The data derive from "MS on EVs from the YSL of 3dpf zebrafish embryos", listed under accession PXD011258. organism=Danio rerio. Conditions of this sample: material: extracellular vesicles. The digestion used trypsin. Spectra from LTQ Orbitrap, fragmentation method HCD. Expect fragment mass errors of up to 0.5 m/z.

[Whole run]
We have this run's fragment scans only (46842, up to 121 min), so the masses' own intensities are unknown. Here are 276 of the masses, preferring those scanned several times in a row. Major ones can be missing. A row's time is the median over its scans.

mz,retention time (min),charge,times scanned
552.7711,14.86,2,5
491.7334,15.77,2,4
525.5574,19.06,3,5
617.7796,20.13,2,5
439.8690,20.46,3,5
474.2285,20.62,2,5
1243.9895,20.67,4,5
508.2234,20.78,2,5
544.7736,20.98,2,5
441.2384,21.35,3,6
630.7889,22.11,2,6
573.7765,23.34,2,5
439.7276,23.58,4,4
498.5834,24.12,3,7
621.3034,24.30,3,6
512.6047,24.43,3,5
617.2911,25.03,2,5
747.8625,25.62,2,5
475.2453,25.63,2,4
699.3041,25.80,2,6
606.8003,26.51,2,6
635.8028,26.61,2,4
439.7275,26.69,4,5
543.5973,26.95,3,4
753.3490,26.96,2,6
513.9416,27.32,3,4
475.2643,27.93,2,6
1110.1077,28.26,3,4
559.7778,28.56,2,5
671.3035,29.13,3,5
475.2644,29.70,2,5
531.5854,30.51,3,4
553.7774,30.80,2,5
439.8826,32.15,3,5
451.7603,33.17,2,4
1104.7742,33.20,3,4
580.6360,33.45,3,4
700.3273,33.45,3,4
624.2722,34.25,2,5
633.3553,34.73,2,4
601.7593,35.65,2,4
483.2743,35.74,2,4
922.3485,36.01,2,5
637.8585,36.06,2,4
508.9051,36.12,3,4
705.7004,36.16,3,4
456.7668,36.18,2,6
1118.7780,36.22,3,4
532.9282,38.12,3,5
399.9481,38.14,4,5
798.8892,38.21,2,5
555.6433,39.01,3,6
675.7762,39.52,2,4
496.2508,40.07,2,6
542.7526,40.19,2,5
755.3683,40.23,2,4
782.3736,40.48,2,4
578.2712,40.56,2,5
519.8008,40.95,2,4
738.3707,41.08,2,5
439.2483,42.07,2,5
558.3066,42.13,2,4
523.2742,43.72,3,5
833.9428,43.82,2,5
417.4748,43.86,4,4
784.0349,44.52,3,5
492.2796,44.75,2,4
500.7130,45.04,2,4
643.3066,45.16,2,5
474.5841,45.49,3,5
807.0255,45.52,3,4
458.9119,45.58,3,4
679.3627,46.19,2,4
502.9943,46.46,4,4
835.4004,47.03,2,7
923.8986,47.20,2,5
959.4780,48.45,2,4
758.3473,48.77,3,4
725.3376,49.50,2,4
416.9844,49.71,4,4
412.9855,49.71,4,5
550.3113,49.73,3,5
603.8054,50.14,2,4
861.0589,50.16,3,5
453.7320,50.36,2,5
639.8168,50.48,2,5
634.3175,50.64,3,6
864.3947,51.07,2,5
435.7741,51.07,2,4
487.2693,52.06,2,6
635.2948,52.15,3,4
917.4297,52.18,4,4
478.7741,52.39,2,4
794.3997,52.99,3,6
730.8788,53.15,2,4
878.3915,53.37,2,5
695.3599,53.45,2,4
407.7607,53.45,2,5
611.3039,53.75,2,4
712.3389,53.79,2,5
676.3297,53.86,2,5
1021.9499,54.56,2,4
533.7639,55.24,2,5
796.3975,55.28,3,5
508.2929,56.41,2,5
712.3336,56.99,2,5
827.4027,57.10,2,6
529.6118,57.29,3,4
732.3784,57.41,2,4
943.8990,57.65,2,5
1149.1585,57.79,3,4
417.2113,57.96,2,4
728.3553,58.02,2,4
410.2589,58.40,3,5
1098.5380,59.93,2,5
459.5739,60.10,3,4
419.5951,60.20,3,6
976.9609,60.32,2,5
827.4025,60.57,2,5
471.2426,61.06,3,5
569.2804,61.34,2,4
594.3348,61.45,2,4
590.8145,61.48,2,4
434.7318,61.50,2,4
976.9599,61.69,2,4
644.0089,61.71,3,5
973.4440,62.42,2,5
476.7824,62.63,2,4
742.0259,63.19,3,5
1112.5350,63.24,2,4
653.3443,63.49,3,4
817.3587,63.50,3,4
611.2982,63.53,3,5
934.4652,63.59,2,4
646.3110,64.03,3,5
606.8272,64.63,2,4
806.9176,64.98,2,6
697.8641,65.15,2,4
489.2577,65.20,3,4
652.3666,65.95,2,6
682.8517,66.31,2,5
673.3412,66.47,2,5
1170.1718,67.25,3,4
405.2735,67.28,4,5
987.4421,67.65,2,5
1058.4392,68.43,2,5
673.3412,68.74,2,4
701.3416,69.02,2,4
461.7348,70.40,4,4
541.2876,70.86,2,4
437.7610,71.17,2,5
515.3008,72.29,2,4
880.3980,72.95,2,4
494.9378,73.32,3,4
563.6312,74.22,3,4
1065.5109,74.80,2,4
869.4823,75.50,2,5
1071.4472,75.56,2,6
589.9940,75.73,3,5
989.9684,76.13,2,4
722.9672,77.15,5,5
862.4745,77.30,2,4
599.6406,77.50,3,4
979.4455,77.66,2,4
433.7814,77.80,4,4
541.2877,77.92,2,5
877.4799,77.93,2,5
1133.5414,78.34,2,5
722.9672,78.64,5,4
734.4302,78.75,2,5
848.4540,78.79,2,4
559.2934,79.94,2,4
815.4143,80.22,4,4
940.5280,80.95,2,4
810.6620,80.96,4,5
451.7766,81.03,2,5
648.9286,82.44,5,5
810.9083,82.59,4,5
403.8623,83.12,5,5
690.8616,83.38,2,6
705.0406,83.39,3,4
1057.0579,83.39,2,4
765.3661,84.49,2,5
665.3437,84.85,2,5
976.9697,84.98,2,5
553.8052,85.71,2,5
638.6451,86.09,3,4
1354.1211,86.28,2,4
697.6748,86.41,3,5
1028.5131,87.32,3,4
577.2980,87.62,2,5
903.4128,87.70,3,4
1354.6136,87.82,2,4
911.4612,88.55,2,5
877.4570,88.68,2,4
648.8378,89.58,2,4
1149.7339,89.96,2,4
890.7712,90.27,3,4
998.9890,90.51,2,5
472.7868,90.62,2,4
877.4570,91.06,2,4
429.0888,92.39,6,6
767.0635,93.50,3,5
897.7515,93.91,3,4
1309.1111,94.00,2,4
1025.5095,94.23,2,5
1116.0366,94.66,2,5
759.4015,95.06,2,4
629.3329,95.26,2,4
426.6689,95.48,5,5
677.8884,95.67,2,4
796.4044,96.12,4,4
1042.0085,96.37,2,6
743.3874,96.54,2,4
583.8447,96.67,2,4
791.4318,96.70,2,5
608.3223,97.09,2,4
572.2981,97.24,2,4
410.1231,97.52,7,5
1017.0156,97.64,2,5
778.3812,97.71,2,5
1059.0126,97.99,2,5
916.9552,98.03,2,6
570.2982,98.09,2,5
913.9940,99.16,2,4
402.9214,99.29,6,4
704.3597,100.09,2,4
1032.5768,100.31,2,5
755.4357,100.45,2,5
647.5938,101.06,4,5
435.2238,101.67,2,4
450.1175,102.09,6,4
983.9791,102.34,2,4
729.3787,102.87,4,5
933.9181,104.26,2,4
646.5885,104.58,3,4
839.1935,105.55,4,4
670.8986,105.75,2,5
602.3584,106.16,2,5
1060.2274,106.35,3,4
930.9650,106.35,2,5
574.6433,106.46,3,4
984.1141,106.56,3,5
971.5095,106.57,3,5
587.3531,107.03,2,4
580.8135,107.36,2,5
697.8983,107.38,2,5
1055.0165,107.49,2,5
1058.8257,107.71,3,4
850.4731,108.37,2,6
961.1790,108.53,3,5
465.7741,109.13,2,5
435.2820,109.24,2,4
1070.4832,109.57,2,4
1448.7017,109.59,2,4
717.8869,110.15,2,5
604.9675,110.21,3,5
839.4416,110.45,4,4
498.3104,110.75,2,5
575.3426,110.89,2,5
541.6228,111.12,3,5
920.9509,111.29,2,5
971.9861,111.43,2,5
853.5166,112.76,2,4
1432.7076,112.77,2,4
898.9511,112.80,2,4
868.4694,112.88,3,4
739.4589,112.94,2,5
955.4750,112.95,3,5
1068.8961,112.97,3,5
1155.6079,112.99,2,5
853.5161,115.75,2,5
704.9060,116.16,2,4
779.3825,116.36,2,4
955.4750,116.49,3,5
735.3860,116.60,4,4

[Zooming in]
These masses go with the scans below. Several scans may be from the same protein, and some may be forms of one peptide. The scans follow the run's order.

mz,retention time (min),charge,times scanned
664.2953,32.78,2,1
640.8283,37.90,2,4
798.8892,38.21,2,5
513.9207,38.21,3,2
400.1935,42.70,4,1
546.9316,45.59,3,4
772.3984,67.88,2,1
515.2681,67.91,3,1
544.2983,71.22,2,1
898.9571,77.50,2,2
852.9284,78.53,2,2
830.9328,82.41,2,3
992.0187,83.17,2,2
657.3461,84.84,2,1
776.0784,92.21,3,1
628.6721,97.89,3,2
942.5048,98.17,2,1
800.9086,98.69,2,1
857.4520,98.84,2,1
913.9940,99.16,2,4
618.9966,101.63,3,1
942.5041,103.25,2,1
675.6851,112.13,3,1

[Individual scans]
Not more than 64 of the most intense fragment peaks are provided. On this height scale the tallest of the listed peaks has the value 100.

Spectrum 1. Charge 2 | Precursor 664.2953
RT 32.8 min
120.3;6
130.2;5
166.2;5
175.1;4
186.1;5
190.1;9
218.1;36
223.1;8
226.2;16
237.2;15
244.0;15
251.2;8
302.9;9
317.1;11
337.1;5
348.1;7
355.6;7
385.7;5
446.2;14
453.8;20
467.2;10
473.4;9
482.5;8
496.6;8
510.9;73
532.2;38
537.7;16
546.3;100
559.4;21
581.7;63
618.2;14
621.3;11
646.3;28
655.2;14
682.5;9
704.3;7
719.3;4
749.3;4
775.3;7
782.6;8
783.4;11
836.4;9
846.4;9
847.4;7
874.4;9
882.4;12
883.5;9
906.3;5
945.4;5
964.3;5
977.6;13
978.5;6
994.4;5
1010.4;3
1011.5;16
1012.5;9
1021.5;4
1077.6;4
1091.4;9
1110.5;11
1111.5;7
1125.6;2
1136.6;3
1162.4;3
Possible identities:
1. GC(+57.02)VEVHSHNAAF (99%)
From: Vitellogenin 1 (vtg1, Q1LWN2)
Fragment annotation: {"y1": 166.2, "a2": 190.1, "b2": 218.1, "y2": 237.2, "b3": 317.1, "b4": 446.2, "b8++": 453.8, "b9++": 510.9, "b10++": 546.3, "y5": 559.4, "b11++": 581.7, "y6": 646.3, "parent-H2O++": 655.2, "y7": 783.4, "y8": 882.4, "b8": 906.3, "y9-NH3": 994.4, "y9": 1011.5, "y9 iso1": 1012.5, "b10": 1091.4, "y10": 1110.5, "y10 iso1": 1111.5, "b11": 1162.4}

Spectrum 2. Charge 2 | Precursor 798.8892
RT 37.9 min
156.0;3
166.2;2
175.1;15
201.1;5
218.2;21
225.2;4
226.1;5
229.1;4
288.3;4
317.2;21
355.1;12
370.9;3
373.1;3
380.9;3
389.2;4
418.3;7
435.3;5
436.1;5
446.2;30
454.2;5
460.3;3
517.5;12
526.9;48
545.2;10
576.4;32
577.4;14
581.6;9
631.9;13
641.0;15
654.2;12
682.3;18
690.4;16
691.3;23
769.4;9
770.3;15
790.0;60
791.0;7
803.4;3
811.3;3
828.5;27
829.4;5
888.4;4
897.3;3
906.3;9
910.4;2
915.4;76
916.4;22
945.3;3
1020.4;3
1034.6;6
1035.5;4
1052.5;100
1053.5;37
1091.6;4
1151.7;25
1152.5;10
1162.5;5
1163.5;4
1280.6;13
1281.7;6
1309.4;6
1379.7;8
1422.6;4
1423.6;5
Against scan 1, the neutral mass is about 269.19 Da heavier. Recurring here: that scan's b2, b3, b4, b8 and b11. Moved by the same mass: scan 1's y1 to 435.3 (y3 here), y5 to 828.5 (y7 here), y6 to 915.4 (y8 here), y7 to 1052.5 (y9 here), y8 to 1151.7 (y10 here).
Possible identities:
1. GC(+57.02)VEVHSHNAAFIR (99%)
From: Vitellogenin 1 (vtg1, Q1LWN2)
Fragment annotation: {"y1": 175.1, "b2-NH3": 201.1, "b2": 218.2, "y2": 288.3, "b3": 317.2, "y3": 435.3, "b4": 446.2, "y9++": 526.9, "b5": 545.2, "y10++": 576.4, "y11-H2O++": 631.9, "y11++": 641.0, "a6": 654.2, "b6": 682.3, "y12++": 690.4, "y6": 691.3, "b7": 769.4, "y13++": 770.3, "parent-H2O++": 790.0, "y7-NH3": 811.3, "y7": 828.5, "y7 iso1": 829.4, "b8-H2O": 888.4, "b8": 906.3, "y8": 915.4, "y8 iso1": 916.4, "b9": 1020.4, "y9-H2O": 1034.6, "y9": 1052.5, "y9 iso1": 1053.5, "y10": 1151.7, "y10 iso1": 1152.5, "b11": 1162.5, "b11 iso1": 1163.5, "y11": 1280.6, "y11 iso1": 1281.7, "b12": 1309.4, "y12": 1379.7, "b13": 1422.6}

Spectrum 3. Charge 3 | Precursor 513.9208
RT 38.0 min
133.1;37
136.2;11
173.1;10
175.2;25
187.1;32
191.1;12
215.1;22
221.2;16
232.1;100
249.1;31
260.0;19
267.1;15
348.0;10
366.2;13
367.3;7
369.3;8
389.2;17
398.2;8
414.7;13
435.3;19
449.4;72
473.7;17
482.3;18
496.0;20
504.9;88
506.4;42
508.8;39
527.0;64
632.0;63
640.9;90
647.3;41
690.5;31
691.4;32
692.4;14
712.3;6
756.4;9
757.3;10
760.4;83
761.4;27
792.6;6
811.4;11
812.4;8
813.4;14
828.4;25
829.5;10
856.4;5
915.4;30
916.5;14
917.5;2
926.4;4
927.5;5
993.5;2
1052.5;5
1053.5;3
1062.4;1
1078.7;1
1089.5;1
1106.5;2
Relative to scan 2, this peptide measures about 57.02 Da lighter. Recurring here: scan 2's y3, y6, y7, y8, y9, y9++, y11++ and y12++. Shifted by that mass: that scan's b3 to 260.0 (b2 here), b4 to 389.2 (b3 here), b7 to 712.3 (b6 here).
Possible identities:
1. C(+57.02)VEVHSHNAAFIR (99%)
From: Vitellogenin 1 (vtg1, Q1LWN2)
Fragment annotation: {"a1": 133.1, "y1": 175.2, "a2": 232.1, "b2": 260.0, "b6-H2O++": 348.0, "b10+++": 369.3, "b3": 389.2, "y7++": 414.7, "y3": 435.3, "b8++": 482.3, "y4": 506.4, "b9-H2O++": 508.8, "y9++": 527.0, "y11++": 640.9, "y12++": 690.5, "y6": 691.4, "y6 iso1": 692.4, "b6": 712.3, "y7": 828.4, "y7 iso1": 829.5, "y8": 915.4, "y8 iso1": 916.5, "y9": 1052.5, "y9 iso1": 1053.5}

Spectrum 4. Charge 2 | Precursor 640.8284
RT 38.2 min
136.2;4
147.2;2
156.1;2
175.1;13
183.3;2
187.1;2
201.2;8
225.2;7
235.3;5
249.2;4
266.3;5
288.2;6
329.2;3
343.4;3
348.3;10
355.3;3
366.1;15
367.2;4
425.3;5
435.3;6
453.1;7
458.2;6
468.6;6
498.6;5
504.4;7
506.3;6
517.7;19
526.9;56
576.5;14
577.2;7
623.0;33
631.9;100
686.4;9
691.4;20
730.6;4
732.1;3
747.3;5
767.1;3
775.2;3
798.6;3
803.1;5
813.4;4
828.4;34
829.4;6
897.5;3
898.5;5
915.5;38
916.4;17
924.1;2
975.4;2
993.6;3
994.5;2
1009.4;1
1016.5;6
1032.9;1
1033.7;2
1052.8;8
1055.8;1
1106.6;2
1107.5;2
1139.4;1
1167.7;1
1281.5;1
Relative to scan 3, this peptide measures about 259.10 Da lighter. Recurring here: scan 3's y1, y3, y4, y6, y7, y8 and y9++. Shifted by that mass: that scan's b6 to 453.1 (b4 here).
Possible identities:
1. EVHSHNAAFIR (99%)
From: Vitellogenin 1 (vtg1, Q1LWN2)
Fragment annotation: {"y1": 175.1, "a2": 201.2, "y2": 288.2, "b3-H2O": 348.3, "b3": 366.1, "b3 iso1": 367.2, "a4": 425.3, "y3": 435.3, "b4": 453.1, "y8++": 458.2, "y4": 506.3, "y9-H2O++": 517.7, "y9++": 526.9, "y10++": 576.5, "parent-H2O++": 631.9, "b6-H2O": 686.4, "y6": 691.4, "a7": 747.3, "b7": 775.2, "y7": 828.4, "y8-H2O": 897.5, "y8-NH3": 898.5, "y8": 915.5, "y8 iso1": 916.4, "b9-H2O": 975.4, "b10": 1106.6}

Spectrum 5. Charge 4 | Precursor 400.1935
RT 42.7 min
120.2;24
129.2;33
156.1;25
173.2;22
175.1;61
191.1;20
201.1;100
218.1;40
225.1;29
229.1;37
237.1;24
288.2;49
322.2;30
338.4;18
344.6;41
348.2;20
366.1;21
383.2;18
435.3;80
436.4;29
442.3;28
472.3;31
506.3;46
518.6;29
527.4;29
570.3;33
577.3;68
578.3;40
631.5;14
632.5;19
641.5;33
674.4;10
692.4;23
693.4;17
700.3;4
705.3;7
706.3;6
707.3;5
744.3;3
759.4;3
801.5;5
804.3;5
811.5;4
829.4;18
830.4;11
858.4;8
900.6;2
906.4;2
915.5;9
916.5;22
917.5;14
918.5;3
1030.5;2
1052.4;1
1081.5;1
Against scan 2, this peptide measures about 0.98 Da heavier. Shared peaks include that scan's b8, y1, y2 and y3.
Possible identities:
1. GC(+57.02)VEVHSHN(+0.98)AAFIR (95%)
From: Vitellogenin 1 (vtg1, Q1LWN2)
Fragment annotation: {"imm F": 120.2, "y1": 175.1, "b2 or y3++": 218.1, "y2": 288.2, "y3": 435.3, "y3 iso1": 436.4, "y4": 506.3, "y9++": 527.4, "y5": 577.3, "y11-H2O++": 632.5, "y11++": 641.5, "y6-H2O": 674.4, "y6": 692.4, "y7-H2O": 811.5, "y7": 829.4, "y7 iso1": 830.4, "b8": 906.4, "y8": 916.5, "y8 iso1": 917.5}

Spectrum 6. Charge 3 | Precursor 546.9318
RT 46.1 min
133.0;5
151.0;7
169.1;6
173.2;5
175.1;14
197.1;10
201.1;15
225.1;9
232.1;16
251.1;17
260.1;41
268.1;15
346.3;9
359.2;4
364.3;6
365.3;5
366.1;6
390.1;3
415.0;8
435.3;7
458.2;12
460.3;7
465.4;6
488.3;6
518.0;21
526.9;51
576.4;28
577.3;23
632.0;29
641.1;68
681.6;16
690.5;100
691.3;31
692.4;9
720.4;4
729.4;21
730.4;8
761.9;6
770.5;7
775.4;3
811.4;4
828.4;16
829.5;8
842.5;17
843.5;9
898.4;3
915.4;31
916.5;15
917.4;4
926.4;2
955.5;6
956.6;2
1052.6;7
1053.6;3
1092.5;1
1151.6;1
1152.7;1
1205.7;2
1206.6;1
Compared with scan 2, the neutral mass is about 42.01 Da heavier. The peaks in common include that scan's y8, y9, y9++, y10, y10++, y11++, y12++ and y13++. Moved by the same mass: scan 2's b2 to 260.1, b3 to 359.2.
Possible identities:
1. (+42.01)-GC(+57.02)VEVHSHNAAFIR (85%)
From: Vitellogenin 1 (vtg1, Q1LWN2)
Fragment annotation: {"y1": 175.1, "a2": 232.1, "b2": 260.1, "y6++": 346.3, "b3": 359.2, "y7++": 415.0, "y3": 435.3, "y8++": 458.2, "y9++": 526.9, "y10++": 576.4, "y5": 577.3, "y11-H2O++": 632.0, "y11++": 641.1, "y12++": 690.5, "y6": 691.3, "y6 iso1": 692.4, "y13++": 770.5, "y7": 828.4, "y7 iso1": 829.5, "y8-NH3": 898.4, "y8": 915.4, "y8 iso1": 916.5, "y9": 1052.6, "y9 iso1": 1053.6, "y10": 1151.6}

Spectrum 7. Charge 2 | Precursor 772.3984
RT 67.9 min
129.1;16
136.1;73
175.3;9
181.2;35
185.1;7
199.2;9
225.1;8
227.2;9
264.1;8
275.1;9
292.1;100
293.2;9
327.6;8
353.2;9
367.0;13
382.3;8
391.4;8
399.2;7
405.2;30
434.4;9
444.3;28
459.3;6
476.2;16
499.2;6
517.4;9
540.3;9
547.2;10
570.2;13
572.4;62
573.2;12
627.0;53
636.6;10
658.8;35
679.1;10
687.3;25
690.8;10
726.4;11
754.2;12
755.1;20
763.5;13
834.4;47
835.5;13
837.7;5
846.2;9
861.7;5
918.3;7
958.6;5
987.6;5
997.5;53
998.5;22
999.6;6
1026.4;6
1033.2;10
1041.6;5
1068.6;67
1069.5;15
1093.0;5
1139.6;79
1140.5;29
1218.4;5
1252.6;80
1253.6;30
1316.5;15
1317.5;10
Possible identities:
1. YQLAAYFDKPTAR (99%)
From: Vitellogenin 1 (vtg1, Q1LWN2)
Fragment annotation: {"y1": 175.3, "a2": 264.1, "b2-NH3": 275.1, "b2": 292.1, "b3": 405.2, "y4": 444.3, "b4-NH3": 459.3, "b4": 476.2, "y8++": 499.2, "b5": 547.2, "y10++": 570.2, "y5": 572.4, "y5 iso1": 573.2, "y11++": 627.0, "y6": 687.3, "y12++": 690.8, "parent-H2O++": 763.5, "y7": 834.4, "y7 iso1": 835.5, "y8": 997.5, "y8 iso1": 998.5, "y9": 1068.6, "y9 iso1": 1069.5, "y10": 1139.6, "y10 iso1": 1140.5, "y11": 1252.6, "y11 iso1": 1253.6}

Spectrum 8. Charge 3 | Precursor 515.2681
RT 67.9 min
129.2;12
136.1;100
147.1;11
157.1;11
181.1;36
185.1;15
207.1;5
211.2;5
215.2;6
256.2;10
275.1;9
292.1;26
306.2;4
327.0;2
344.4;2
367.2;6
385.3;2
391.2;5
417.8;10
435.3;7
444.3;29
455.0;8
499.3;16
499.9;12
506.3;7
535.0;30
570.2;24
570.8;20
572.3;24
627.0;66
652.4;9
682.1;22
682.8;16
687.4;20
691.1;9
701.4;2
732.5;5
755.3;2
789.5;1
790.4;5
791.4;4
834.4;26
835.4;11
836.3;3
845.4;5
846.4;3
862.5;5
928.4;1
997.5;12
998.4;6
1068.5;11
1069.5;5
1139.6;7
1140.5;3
The same neutral mass as scan 7, in a different charge state and at about the same time. Shared peaks include scan 7's y7, y8, y8++, y9, y10, y10++, y11++ and y12++.
Possible identities:
1. YQLAAYFDKPTAR (99%)
From: Vitellogenin 1 (vtg1, Q1LWN2)
Fragment annotation: {"imm Y": 136.1, "y1-H2O": 157.1, "b2-NH3": 275.1, "b2": 292.1, "y6++": 344.4, "y7++": 417.8, "y4": 444.3, "y8++": 499.3, "y9++": 535.0, "y10++": 570.2, "y5": 572.3, "y11++": 627.0, "y6": 687.4, "y12++": 691.1, "y7": 834.4, "y7 iso1": 835.4, "y8": 997.5, "y8 iso1": 998.4, "y9": 1068.5, "y9 iso1": 1069.5, "y10": 1139.6, "y10 iso1": 1140.5}

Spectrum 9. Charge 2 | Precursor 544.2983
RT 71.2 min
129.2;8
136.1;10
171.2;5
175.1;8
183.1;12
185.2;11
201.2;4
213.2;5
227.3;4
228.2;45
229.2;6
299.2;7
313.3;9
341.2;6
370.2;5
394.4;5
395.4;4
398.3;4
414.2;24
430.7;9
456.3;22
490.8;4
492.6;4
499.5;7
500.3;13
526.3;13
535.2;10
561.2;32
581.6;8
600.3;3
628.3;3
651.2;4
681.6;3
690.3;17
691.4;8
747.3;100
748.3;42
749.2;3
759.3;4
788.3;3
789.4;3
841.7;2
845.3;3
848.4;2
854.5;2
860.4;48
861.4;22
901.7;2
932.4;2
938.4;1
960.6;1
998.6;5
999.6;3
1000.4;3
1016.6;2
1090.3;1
Possible identities:
1. AGVLGEFPAAR (99%)
From: Vitellogenin 1 (vtg1, Q1LWN2)
Fragment annotation: {"b2": 129.2, "y1": 175.1, "b3": 228.2, "y3-H2O": 299.2, "a4": 313.3, "b4": 341.2, "a5": 370.2, "b5": 398.3, "y4": 414.2, "y8++": 430.7, "parent-H2O++": 535.2, "y5": 561.2, "y6": 690.3, "y6 iso1": 691.4, "y7": 747.3, "y7 iso1": 748.3, "y8": 860.4, "y8 iso1": 861.4, "y10-H2O": 998.6}

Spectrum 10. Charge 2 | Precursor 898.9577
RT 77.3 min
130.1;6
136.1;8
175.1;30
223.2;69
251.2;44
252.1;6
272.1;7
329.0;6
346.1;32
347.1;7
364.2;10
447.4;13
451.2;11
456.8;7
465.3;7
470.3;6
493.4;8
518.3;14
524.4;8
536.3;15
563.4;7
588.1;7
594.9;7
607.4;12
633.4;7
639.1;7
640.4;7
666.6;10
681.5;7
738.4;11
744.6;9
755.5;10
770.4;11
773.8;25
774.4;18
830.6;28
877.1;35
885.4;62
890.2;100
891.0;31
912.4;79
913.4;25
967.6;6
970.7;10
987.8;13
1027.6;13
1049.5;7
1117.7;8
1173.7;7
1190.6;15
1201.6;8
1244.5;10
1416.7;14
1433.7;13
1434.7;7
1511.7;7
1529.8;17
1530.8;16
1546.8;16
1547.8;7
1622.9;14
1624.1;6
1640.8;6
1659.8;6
Possible identities:
1. HILTAAYDTGFRFER (99%)
From: Vitellogenin 1 (vtg1, Q1LWN2)
Fragment annotation: {"imm Y": 136.1, "y1": 175.1, "a2": 223.2, "b2": 251.2, "b3-H2O": 346.1, "b3": 364.2, "y3": 451.2, "y7++": 456.8, "b4": 465.3, "b5-H2O": 518.3, "b5": 536.3, "y4 or b6": 607.4, "b7": 770.4, "y13++": 773.8, "y14++": 830.6, "b8": 885.4, "parent-H2O++": 890.2, "y7": 912.4, "y7 iso1": 913.4, "y8": 1027.6, "y9 or b11": 1190.6, "y10-NH3": 1244.5, "y12-NH3": 1416.7, "y12": 1433.7, "y12 iso1": 1434.7, "y13-NH3": 1529.8, "y13-NH3 iso1": 1530.8, "y13": 1546.8, "y13 iso1": 1547.8, "b14": 1622.9, "y14": 1659.8}

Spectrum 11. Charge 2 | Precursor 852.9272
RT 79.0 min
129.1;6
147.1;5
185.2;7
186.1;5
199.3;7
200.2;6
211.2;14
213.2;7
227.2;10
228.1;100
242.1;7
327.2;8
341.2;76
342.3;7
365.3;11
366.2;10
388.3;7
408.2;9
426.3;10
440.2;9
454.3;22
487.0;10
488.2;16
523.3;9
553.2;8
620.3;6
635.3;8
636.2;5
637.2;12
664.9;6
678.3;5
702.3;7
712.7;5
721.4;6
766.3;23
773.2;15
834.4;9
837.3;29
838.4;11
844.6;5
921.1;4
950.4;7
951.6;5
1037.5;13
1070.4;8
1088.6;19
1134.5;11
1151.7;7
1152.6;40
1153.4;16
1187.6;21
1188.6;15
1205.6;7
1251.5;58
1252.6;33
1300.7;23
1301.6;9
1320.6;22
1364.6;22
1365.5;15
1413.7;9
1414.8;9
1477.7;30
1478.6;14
Possible identities:
1. VQLIVS(+27.99)SIAENDNM(+15.99)K (85%)
From: Vitellogenin 1 (vtg1, Q1LWN2)
Fragment annotation: {"y1-H2O": 129.1, "y1": 147.1, "b2-NH3": 211.2, "b2": 228.1, "b3": 341.2, "y3": 408.2, "a4": 426.3, "b4": 454.3, "y4": 523.3, "b5": 553.2, "y5-NH3": 620.3, "y5": 637.2, "y6": 766.3, "y7": 837.3, "y7 iso1": 838.4, "y8": 950.4, "y9": 1037.5, "y10-H2O": 1134.5, "y10": 1152.6, "y10 iso1": 1153.4, "y11": 1251.5, "y11 iso1": 1252.6, "y12": 1364.6, "y12 iso1": 1365.5, "y13": 1477.7, "y13 iso1": 1478.6}

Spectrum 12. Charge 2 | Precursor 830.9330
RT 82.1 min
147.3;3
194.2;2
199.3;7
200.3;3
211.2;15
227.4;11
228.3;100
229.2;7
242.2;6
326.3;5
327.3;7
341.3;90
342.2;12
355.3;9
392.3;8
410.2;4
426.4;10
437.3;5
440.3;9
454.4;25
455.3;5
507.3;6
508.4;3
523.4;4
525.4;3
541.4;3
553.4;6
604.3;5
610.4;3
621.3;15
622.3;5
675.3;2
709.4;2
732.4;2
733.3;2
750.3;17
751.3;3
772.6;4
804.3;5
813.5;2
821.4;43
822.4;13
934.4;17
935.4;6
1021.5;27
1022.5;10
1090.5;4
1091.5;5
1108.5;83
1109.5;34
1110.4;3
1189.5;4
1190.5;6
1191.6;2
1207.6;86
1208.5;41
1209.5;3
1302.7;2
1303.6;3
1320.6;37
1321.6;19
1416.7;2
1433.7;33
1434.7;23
Relative to scan 11, this peptide measures about 43.99 Da lighter. Shared peaks include scan 11's b2, b3, b4, b5 and y1. Shifted by that mass: that scan's y10 to 1108.5, y11 to 1207.6, y12 to 1320.6, y13 to 1433.7.
Possible identities:
1. VQLIVSSIAENDNMK (99%)
From: Vitellogenin 1 (vtg1, Q1LWN2)
Fragment annotation: {"y1": 147.3, "b2-NH3": 211.2, "b2": 228.3, "b3": 341.3, "y3": 392.3, "a4": 426.4, "b4-NH3": 437.3, "b4": 454.4, "b4 iso1": 455.3, "y4": 507.3, "a5": 525.4, "b5": 553.4, "y5": 621.3, "y5 iso1": 622.3, "b7-H2O": 709.4, "y6-H2O": 732.4, "y6": 750.3, "y6 iso1": 751.3, "y7-NH3": 804.3, "y7": 821.4, "y7 iso1": 822.4, "y8": 934.4, "y8 iso1": 935.4, "y9": 1021.5, "y9 iso1": 1022.5, "y10-H2O": 1090.5, "y10-NH3": 1091.5, "y10": 1108.5, "y10 iso1": 1109.5, "y11-H2O": 1189.5, "y11-NH3": 1190.5, "y11-NH3 iso1": 1191.6, "y11": 1207.6, "y11 iso1": 1208.5, "y12-H2O": 1302.7, "y12-NH3": 1303.6, "y12": 1320.6, "y12 iso1": 1321.6, "y13-NH3": 1416.7, "y13": 1433.7, "y13 iso1": 1434.7}

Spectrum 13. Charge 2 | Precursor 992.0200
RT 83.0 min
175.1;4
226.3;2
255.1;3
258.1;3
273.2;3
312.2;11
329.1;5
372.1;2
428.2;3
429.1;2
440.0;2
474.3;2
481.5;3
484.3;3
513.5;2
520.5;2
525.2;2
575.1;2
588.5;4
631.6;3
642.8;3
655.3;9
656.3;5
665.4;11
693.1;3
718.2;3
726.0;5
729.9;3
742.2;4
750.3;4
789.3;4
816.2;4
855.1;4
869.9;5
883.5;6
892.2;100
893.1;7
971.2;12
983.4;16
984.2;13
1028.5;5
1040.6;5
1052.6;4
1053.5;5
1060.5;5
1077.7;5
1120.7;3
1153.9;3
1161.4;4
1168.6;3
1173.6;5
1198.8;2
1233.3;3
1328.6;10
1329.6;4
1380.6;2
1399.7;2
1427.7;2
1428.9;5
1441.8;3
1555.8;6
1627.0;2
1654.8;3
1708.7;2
Possible identities:
1. AEGPAVERLEFEVQVGPR (99%)
From: Vitellogenin 1 (vtg1, Q1LWN2)
Fragment annotation: {"y1": 175.1, "y2-NH3": 255.1, "b3": 258.1, "y3-NH3": 312.2, "y3": 329.1, "y4": 428.2, "b6": 525.2, "y6": 655.3, "y11++": 665.4, "y12++": 729.9, "y16++": 892.2, "b10": 1052.6, "y9": 1060.5, "y10": 1173.6, "b12": 1328.6, "b12 iso1": 1329.6, "a13": 1399.7, "b13": 1427.7, "y12-NH3": 1441.8, "b14": 1555.8, "b15": 1654.8}

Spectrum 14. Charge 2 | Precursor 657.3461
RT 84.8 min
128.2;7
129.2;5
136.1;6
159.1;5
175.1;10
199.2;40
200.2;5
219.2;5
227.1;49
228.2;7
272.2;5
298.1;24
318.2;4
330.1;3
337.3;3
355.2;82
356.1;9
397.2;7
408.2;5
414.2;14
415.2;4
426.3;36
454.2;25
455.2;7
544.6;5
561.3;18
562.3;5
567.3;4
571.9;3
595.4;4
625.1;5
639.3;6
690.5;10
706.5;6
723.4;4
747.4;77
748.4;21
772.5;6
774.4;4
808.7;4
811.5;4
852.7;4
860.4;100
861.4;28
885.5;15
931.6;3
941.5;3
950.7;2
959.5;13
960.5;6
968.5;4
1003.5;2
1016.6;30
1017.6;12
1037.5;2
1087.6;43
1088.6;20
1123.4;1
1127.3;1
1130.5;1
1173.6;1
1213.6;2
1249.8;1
Against scan 9, the neutral mass is about 226.10 Da heavier. Recurring here: scan 9's y1, y4, y5, y6, y7 and y8. Moved by the same mass: that scan's b2 to 355.2 (b4 here), b3 to 454.2 (b5 here), b4 to 567.3 (b6 here).
Possible identities:
1. (+26.02)-AEAGVLGEFPAAR (80%)
From: Vitellogenin 1 (vtg1, Q1LWN2), if the peptide is right
Fragment annotation: {"y1": 175.1, "a2": 199.2, "b2": 227.1, "b3": 298.1, "b4": 355.2, "b4 iso1": 356.1, "y4-NH3": 397.2, "y4": 414.2, "y4 iso1": 415.2, "a5": 426.3, "b5": 454.2, "b5 iso1": 455.2, "y5": 561.3, "y5 iso1": 562.3, "b6": 567.3, "y6": 690.5, "y7": 747.4, "y7 iso1": 748.4, "y8": 860.4, "y8 iso1": 861.4, "y9-H2O": 941.5, "y9": 959.5, "y9 iso1": 960.5, "y10": 1016.6, "y10 iso1": 1017.6, "y11": 1087.6, "y11 iso1": 1088.6}

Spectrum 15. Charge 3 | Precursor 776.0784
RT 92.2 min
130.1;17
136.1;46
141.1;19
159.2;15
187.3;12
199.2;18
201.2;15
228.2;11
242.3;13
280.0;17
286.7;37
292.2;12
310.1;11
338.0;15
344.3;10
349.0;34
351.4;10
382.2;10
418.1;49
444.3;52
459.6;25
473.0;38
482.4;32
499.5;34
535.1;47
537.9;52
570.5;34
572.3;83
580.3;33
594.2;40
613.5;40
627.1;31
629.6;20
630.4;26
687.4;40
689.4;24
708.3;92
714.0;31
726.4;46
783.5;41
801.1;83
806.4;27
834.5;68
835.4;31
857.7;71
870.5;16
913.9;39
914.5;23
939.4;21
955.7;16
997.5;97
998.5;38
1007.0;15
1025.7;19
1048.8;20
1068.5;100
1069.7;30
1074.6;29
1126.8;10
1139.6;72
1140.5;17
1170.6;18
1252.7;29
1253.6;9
Compared with scan 8, this peptide measures about 782.43 Da heavier. Recurring here: scan 8's y6++, y7, y8, y8++, y9, y10, y10++ and y11++. Shifted by that mass: scan 8's b2 to 1074.6 (b9 here).
Possible identities:
1. ADQK(+57.02)LLGYQLAAYFDKPTAR (80%)
From: Vitellogenin 1 (vtg1, Q1LWN2), if the peptide is right
Fragment annotation: {"imm Y": 136.1, "a2": 159.2, "y2-H2O": 228.2, "y5++": 286.7, "y6++": 344.3, "y4": 444.3, "y8++": 499.5, "b9++": 537.9, "y10++": 570.5, "y5": 572.3, "b10++": 594.2, "b5": 613.5, "y11++": 627.1, "y6": 687.4, "y18+++": 714.0, "b6": 726.4, "b7": 783.5, "y14++": 801.1, "y7": 834.5, "y7 iso1": 835.4, "y15++": 857.7, "y16++": 913.9, "y8": 997.5, "y8 iso1": 998.5, "y17++": 1007.0, "y9": 1068.5, "y9 iso1": 1069.7, "b9": 1074.6, "y10": 1139.6, "y10 iso1": 1140.5, "b10-NH3": 1170.6, "y11": 1252.7, "y11 iso1": 1253.6}

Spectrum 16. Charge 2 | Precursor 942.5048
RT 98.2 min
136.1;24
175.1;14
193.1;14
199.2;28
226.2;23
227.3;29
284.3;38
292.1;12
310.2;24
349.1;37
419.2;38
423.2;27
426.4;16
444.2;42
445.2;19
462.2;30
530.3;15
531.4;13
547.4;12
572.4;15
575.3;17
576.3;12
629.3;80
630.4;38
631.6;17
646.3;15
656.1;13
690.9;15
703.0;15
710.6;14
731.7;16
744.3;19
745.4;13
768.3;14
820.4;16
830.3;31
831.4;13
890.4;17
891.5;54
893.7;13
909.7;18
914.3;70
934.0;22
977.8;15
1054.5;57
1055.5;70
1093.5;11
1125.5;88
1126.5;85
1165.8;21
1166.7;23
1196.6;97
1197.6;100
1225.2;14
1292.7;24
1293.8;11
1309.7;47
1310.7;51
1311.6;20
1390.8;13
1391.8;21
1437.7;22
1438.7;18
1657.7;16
Possible identities:
1. LLGYQLAAYFDK(+57.02)PTAR (65%)
2. LLGYQLAAYFD(+57.02)KPTAR (10%)
The peaks do not settle the modification site.
From: Vitellogenin 1 (vtg1, Q1LWN2), if the peptide is right
Fragment annotation (first sequence): {"imm Y": 136.1, "y1": 175.1, "a2": 199.2, "b2": 227.3, "b3": 284.3, "y4": 444.2, "b5": 575.3, "y5": 629.3, "y5 iso1": 630.4, "y11-H2O++": 646.3, "y6": 744.3, "y14-H2O++ or b14++": 820.4, "y7": 891.5, "y8": 1054.5, "y9": 1125.5, "y10": 1196.6, "y11-NH3": 1292.7, "y11-NH3 iso1": 1293.8, "y11": 1309.7, "y12": 1437.7, "y12 iso1": 1438.7, "y14": 1657.7}

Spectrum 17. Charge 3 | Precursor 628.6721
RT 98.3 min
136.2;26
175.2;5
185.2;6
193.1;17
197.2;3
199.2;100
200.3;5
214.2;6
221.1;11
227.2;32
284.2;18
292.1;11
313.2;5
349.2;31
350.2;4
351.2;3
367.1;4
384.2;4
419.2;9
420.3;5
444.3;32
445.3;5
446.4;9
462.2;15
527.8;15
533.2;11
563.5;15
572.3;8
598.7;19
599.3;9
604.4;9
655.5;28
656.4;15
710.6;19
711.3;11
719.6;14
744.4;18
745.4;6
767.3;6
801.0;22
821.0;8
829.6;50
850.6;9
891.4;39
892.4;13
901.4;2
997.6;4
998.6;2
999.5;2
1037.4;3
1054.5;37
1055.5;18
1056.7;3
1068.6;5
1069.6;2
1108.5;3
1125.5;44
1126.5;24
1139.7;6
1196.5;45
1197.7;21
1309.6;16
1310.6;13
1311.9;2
Compared with scan 7, this peptide measures about 340.21 Da heavier. Shared peaks include that scan's y1, y4 and y5.
Possible identities:
1. LLGYQLAAYFD(+57.02)KPTAR (65%)
2. LLGYQLAAYFDK(+57.02)PTAR (10%)
The peaks do not settle the modification site.
From: Vitellogenin 1 (vtg1, Q1LWN2), if the peptide is right
Fragment annotation (first sequence): {"imm Y": 136.2, "y1": 175.2, "a2": 199.2, "b2": 227.2, "b3": 284.2, "a4": 419.2, "y4": 444.3, "y4 iso1": 445.3, "y7++": 446.4, "y8++": 527.8, "y9++": 563.5, "y5": 572.3, "y10++": 598.7, "y11++": 655.5, "y12++": 719.6, "y6": 744.4, "y6 iso1": 745.4, "y13++": 801.0, "y14++": 829.6, "y7": 891.4, "y7 iso1": 892.4, "y8-NH3": 1037.4, "y8": 1054.5, "y8 iso1": 1055.5, "y9-NH3": 1108.5, "y9": 1125.5, "y9 iso1": 1126.5, "y10": 1196.5, "y10 iso1": 1197.7, "y11": 1309.6, "y11 iso1": 1310.6}

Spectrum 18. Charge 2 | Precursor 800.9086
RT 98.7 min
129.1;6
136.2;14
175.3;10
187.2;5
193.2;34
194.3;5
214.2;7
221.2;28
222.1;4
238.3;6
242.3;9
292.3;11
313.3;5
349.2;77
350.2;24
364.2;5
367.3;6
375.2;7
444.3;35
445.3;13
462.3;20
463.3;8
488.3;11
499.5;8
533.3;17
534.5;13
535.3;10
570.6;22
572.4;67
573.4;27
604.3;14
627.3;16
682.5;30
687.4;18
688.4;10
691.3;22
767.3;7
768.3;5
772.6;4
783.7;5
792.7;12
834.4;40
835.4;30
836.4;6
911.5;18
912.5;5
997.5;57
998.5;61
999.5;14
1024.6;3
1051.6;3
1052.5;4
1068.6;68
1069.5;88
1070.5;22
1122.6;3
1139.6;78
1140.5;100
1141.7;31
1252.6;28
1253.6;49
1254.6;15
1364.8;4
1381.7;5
Compared with scan 8, this peptide measures about 57.02 Da heavier. Recurring here: scan 8's y4, y5, y6, y7, y8, y8++, y9 and y10. Moved by the same mass: that scan's b2 to 349.2 (b3 here).
Possible identities:
1. GYQLAAYFDKPTAR (99%)
From: Vitellogenin 1 (vtg1, Q1LWN2)
Fragment annotation: {"imm Y": 136.2, "a2": 193.2, "b2": 221.2, "b3": 349.2, "b3 iso1": 350.2, "y4": 444.3, "b4": 462.3, "b4 iso1": 463.3, "y8++": 499.5, "b5": 533.3, "y5": 572.4, "y5 iso1": 573.4, "b6": 604.3, "y6": 687.4, "y6 iso1": 688.4, "b7": 767.3, "y13++": 772.6, "y7": 834.4, "y8": 997.5, "y9-NH3": 1051.6, "y9": 1068.6, "y10-NH3": 1122.6, "y10": 1139.6, "b10-NH3": 1140.5, "b10-NH3 iso1": 1141.7, "y11": 1252.6}

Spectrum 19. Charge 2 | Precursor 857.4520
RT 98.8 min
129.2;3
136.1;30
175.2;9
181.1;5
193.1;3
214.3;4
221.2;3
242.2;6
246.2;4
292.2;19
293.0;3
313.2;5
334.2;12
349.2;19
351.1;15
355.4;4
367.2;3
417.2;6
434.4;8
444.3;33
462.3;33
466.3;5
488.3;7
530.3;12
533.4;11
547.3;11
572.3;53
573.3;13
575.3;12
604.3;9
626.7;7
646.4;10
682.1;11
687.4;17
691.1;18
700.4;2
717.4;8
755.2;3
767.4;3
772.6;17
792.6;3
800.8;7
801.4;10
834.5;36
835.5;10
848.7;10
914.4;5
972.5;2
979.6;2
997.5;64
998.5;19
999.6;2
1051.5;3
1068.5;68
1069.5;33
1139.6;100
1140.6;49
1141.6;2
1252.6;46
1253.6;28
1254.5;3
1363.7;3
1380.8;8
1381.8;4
Against scan 18, this peptide measures about 113.09 Da heavier. Shared peaks include that scan's y5, y6, y7, y8, y9, y10, y11 and y13++. Moved by the same mass: that scan's b2 to 334.2 (b3 here), b3 to 462.3 (b4 here), b4 to 575.3 (b5 here), b5 to 646.4 (b6 here), b6 to 717.4 (b7 here).
Possible identities:
1. LGYQLAAYFDKPTAR (99%)
From: Vitellogenin 1 (vtg1, Q1LWN2)
Fragment annotation: {"imm Y": 136.1, "y1": 175.2, "y2": 246.2, "b3": 334.2, "a4": 434.4, "y4": 444.3, "b4": 462.3, "a5": 547.3, "y5": 572.3, "y5 iso1": 573.3, "b5": 575.3, "b6": 646.4, "y12-H2O++": 682.1, "y6": 687.4, "y12++": 691.1, "b7-NH3": 700.4, "b7": 717.4, "y13++": 772.6, "y14++": 801.4, "y7": 834.5, "y7 iso1": 835.5, "parent-H2O++": 848.7, "y8-H2O": 979.6, "y8": 997.5, "y8 iso1": 998.5, "y9-NH3": 1051.5, "y9": 1068.5, "y9 iso1": 1069.5, "y10": 1139.6, "y10 iso1": 1140.6, "y11": 1252.6, "y12-NH3": 1363.7, "y12": 1380.8, "y12 iso1": 1381.8}

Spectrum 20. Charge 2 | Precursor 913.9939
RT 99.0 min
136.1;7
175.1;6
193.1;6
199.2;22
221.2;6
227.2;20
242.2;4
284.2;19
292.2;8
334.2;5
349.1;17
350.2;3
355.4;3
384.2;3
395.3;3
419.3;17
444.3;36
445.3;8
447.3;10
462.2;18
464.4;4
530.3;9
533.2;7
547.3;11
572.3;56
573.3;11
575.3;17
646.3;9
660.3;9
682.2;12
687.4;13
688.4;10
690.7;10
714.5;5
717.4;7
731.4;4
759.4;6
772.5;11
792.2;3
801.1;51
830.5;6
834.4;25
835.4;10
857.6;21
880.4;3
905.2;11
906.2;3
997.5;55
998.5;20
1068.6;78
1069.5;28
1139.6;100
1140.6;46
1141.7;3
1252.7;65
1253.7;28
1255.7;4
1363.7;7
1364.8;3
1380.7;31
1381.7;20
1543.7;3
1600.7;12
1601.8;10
Compared with scan 19, the neutral mass is about 113.08 Da heavier. Recurring here: scan 19's y8, y9, y10, y11, y12, y12++, y13++ and y14++. Shifted by that mass: scan 19's b3 to 447.3 (b4 here), b4 to 575.3 (b5 here), b5 to 688.4 (b6 here), b6 to 759.4 (b7 here), b7 to 830.5 (b8 here).
Possible identities:
1. LLGYQLAAYFDKPTAR (99%)
From: Vitellogenin 1 (vtg1, Q1LWN2)
Fragment annotation: {"imm Y": 136.1, "y1": 175.1, "a2": 199.2, "b2": 227.2, "b3": 284.2, "a4": 419.3, "y4": 444.3, "y4 iso1": 445.3, "b4": 447.3, "a5": 547.3, "y5": 572.3, "y5 iso1": 573.3, "b5": 575.3, "a6": 660.3, "y6": 687.4, "b6": 688.4, "y12++": 690.7, "a7": 731.4, "b7": 759.4, "y13++": 772.5, "y14++": 801.1, "b8": 830.5, "y7": 834.4, "y7 iso1": 835.4, "y15++": 857.6, "parent-H2O++": 905.2, "y8": 997.5, "y8 iso1": 998.5, "y9": 1068.6, "y9 iso1": 1069.5, "y10": 1139.6, "y11": 1252.7, "y11 iso1": 1253.7, "b11": 1255.7, "y12-NH3": 1363.7, "y12-NH3 iso1": 1364.8, "y12": 1380.7, "y12 iso1": 1381.7, "y13": 1543.7, "y14": 1600.7, "y14 iso1": 1601.8}

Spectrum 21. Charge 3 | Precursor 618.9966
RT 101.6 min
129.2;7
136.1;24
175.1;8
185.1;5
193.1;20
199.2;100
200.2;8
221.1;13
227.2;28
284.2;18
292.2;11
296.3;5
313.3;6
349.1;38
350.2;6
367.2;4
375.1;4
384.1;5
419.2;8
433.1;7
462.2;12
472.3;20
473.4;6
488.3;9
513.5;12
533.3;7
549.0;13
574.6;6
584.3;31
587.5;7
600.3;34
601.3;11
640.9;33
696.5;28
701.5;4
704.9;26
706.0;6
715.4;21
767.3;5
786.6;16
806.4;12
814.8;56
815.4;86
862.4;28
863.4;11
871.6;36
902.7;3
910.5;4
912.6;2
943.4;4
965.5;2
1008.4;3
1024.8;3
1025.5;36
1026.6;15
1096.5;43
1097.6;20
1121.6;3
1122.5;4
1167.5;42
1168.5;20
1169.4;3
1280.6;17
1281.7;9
Relative to scan 20, the neutral mass is about 27.99 Da heavier. Recurring here: scan 20's b2, b3 and y1. Shifted by that mass: scan 20's y4 to 472.3, y5 to 600.3, y6 to 715.4, y7 to 862.4, y8 to 1025.5.
Possible identities:
1. LLGYQLAAYFDKPT(+27.99)AR (85%)
From: Vitellogenin 1 (vtg1, Q1LWN2)
Fragment annotation: {"imm Y": 136.1, "y1": 175.1, "a2": 199.2, "b2": 227.2, "b3": 284.2, "y3": 375.1, "y4": 472.3, "y4 iso1": 473.4, "b9-H2O++": 488.3, "y8++": 513.5, "y9++": 549.0, "y10++": 584.3, "y5": 600.3, "y5 iso1": 601.3, "y11++": 640.9, "y12++": 704.9, "y6": 715.4, "y13++": 786.6, "y14-NH3++ or y14-H2O++": 806.4, "y14++": 814.8, "y7": 862.4, "y7 iso1": 863.4, "y15++": 871.6, "y8-NH3": 1008.4, "y8": 1025.5, "y8 iso1": 1026.6, "y9": 1096.5, "y9 iso1": 1097.6, "b10-H2O": 1122.5, "y10": 1167.5, "y10 iso1": 1168.5, "y11": 1280.6, "y11 iso1": 1281.7}

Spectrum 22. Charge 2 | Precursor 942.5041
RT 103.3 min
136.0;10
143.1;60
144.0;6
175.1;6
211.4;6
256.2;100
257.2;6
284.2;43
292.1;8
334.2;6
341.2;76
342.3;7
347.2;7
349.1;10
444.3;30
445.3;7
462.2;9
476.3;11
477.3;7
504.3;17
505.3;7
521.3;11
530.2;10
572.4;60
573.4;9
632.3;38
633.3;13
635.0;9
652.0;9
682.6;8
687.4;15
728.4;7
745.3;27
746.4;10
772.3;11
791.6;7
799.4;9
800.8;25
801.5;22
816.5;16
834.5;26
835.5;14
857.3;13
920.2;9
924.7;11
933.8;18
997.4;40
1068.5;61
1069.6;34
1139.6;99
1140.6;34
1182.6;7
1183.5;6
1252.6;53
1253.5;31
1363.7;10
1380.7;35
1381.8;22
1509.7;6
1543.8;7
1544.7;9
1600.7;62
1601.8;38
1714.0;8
Compared with scan 20, this peptide measures about 57.02 Da heavier. Shared peaks include scan 20's y9, y10, y11, y12, y13, y13++, y14 and y14++. Shifted by that mass: that scan's b2 to 284.2, b3 to 341.2, b4 to 504.3, b5 to 632.3, b6 to 745.3.
Possible identities:
1. (+57.02)-LLGYQLAAYFDKPTAR (85%)
From: Vitellogenin 1 (vtg1, Q1LWN2)
Fragment annotation: {"imm Y": 136.0, "a1": 143.1, "y1": 175.1, "a2": 256.2, "b2": 284.2, "b3": 341.2, "y3": 347.2, "y4": 444.3, "y4 iso1": 445.3, "a4": 476.3, "b4": 504.3, "b4 iso1": 505.3, "y5": 572.4, "y5 iso1": 573.4, "b5": 632.3, "b5 iso1": 633.3, "y6": 687.4, "b6-NH3": 728.4, "b6": 745.3, "b6 iso1": 746.4, "y13++": 772.3, "b7-NH3": 799.4, "y14++": 800.8, "b7": 816.5, "y7": 834.5, "y7 iso1": 835.5, "parent-H2O++": 933.8, "y8": 997.4, "y9": 1068.5, "y9 iso1": 1069.6, "y10": 1139.6, "y10 iso1": 1140.6, "y11": 1252.6, "y11 iso1": 1253.5, "y12-NH3": 1363.7, "y12": 1380.7, "y12 iso1": 1381.8, "a13": 1509.7, "y13": 1543.8, "y14": 1600.7, "y14 iso1": 1601.8, "y15": 1714.0}

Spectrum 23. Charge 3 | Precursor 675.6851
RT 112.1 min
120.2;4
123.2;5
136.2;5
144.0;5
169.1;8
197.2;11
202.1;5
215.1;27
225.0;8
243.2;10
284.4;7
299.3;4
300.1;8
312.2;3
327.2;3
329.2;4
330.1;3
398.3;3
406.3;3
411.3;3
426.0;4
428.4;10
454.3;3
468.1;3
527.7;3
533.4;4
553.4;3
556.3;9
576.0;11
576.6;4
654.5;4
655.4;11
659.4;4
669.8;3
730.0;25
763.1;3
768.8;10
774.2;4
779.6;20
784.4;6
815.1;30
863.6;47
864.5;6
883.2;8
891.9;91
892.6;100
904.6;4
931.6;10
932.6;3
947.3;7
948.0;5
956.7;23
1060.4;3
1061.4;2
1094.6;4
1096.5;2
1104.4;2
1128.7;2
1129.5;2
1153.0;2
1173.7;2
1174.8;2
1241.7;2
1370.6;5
Compared with scan 13, this peptide measures about 42.01 Da heavier. Recurring here: scan 13's y3, y4, y6, y9, y10, y12++ and y16++. Moved by the same mass: scan 13's b3 to 300.1, b10 to 1094.6, b12 to 1370.6.
Possible identities:
1. (+42.01)-AEGPAVERLEFEVQVGPR (85%)
From: Vitellogenin 1 (vtg1, Q1LWN2)
Fragment annotation: {"imm F": 120.2, "a2": 215.1, "b2-H2O": 225.0, "b2": 243.2, "b3": 300.1, "y3-NH3": 312.2, "y3": 329.2, "y4-NH3": 411.3, "y4": 428.4, "y5": 556.3, "y15+++": 576.0, "y6": 655.4, "y12++": 730.0, "y13++": 779.6, "y7": 784.4, "y14++": 815.1, "y15++": 863.6, "y16-H2O++": 883.2, "y16++": 891.9, "y8": 931.6, "y8 iso1": 932.6, "y17++": 956.7, "y9": 1060.4, "y9 iso1": 1061.4, "b10": 1094.6, "y10": 1173.7, "y10 iso1": 1174.8, "b11": 1241.7, "b12": 1370.6}

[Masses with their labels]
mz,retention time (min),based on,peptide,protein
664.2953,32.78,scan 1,GC(+57.02)VEVHSHNAAF,vtg1
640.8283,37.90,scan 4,EVHSHNAAFIR,vtg1
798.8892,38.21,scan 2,GC(+57.02)VEVHSHNAAFIR,vtg1
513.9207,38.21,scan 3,C(+57.02)VEVHSHNAAFIR,vtg1
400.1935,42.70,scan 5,GC(+57.02)VEVHSHN(+0.98)AAFIR,vtg1
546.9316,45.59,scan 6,(+42.01)-GC(+57.02)VEVHSHNAAFIR,vtg1
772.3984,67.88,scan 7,YQLAAYFDKPTAR,vtg1
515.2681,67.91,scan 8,YQLAAYFDKPTAR,vtg1
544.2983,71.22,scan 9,AGVLGEFPAAR,vtg1
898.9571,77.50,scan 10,HILTAAYDTGFRFER,vtg1
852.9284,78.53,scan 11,VQLIVS(+27.99)SIAENDNM(+15.99)K,vtg1
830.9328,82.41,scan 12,VQLIVSSIAENDNMK,vtg1
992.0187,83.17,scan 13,AEGPAVERLEFEVQVGPR,vtg1
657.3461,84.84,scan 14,(+26.02)-AEAGVLGEFPAAR (uncertain),"vtg1, if the peptide is right"
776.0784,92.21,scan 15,ADQK(+57.02)LLGYQLAAYFDKPTAR (uncertain),"vtg1, if the peptide is right"
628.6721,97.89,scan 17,LLGYQLAAYFD(+57.02)KPTAR (uncertain),"vtg1, if the peptide is right"
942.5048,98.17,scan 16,LLGYQLAAYFDK(+57.02)PTAR (uncertain),"vtg1, if the peptide is right"
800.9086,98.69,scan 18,GYQLAAYFDKPTAR,vtg1
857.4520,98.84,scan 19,LGYQLAAYFDKPTAR,vtg1
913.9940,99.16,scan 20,LLGYQLAAYFDKPTAR,vtg1
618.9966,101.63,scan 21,LLGYQLAAYFDKPT(+27.99)AR,vtg1
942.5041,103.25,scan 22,(+57.02)-LLGYQLAAYFDKPTAR,vtg1
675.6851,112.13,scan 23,(+42.01)-AEGPAVERLEFEVQVGPR,vtg1

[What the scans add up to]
- Scans 1, 2, 3, 4, 5, 6, 7, 8, 9, 10, 11, 12, 13, 18, 19, 20, 21, 22 and 23: 12 peptides of Vitellogenin 1 (vtg1, Q1LWN2). These scans cover residues 981-994, 1014-1031, 1183-1213, 1247-1257 and 1279-1293 of its 1362 residues. Scans 14, 15, 16 and 17 may belong here too.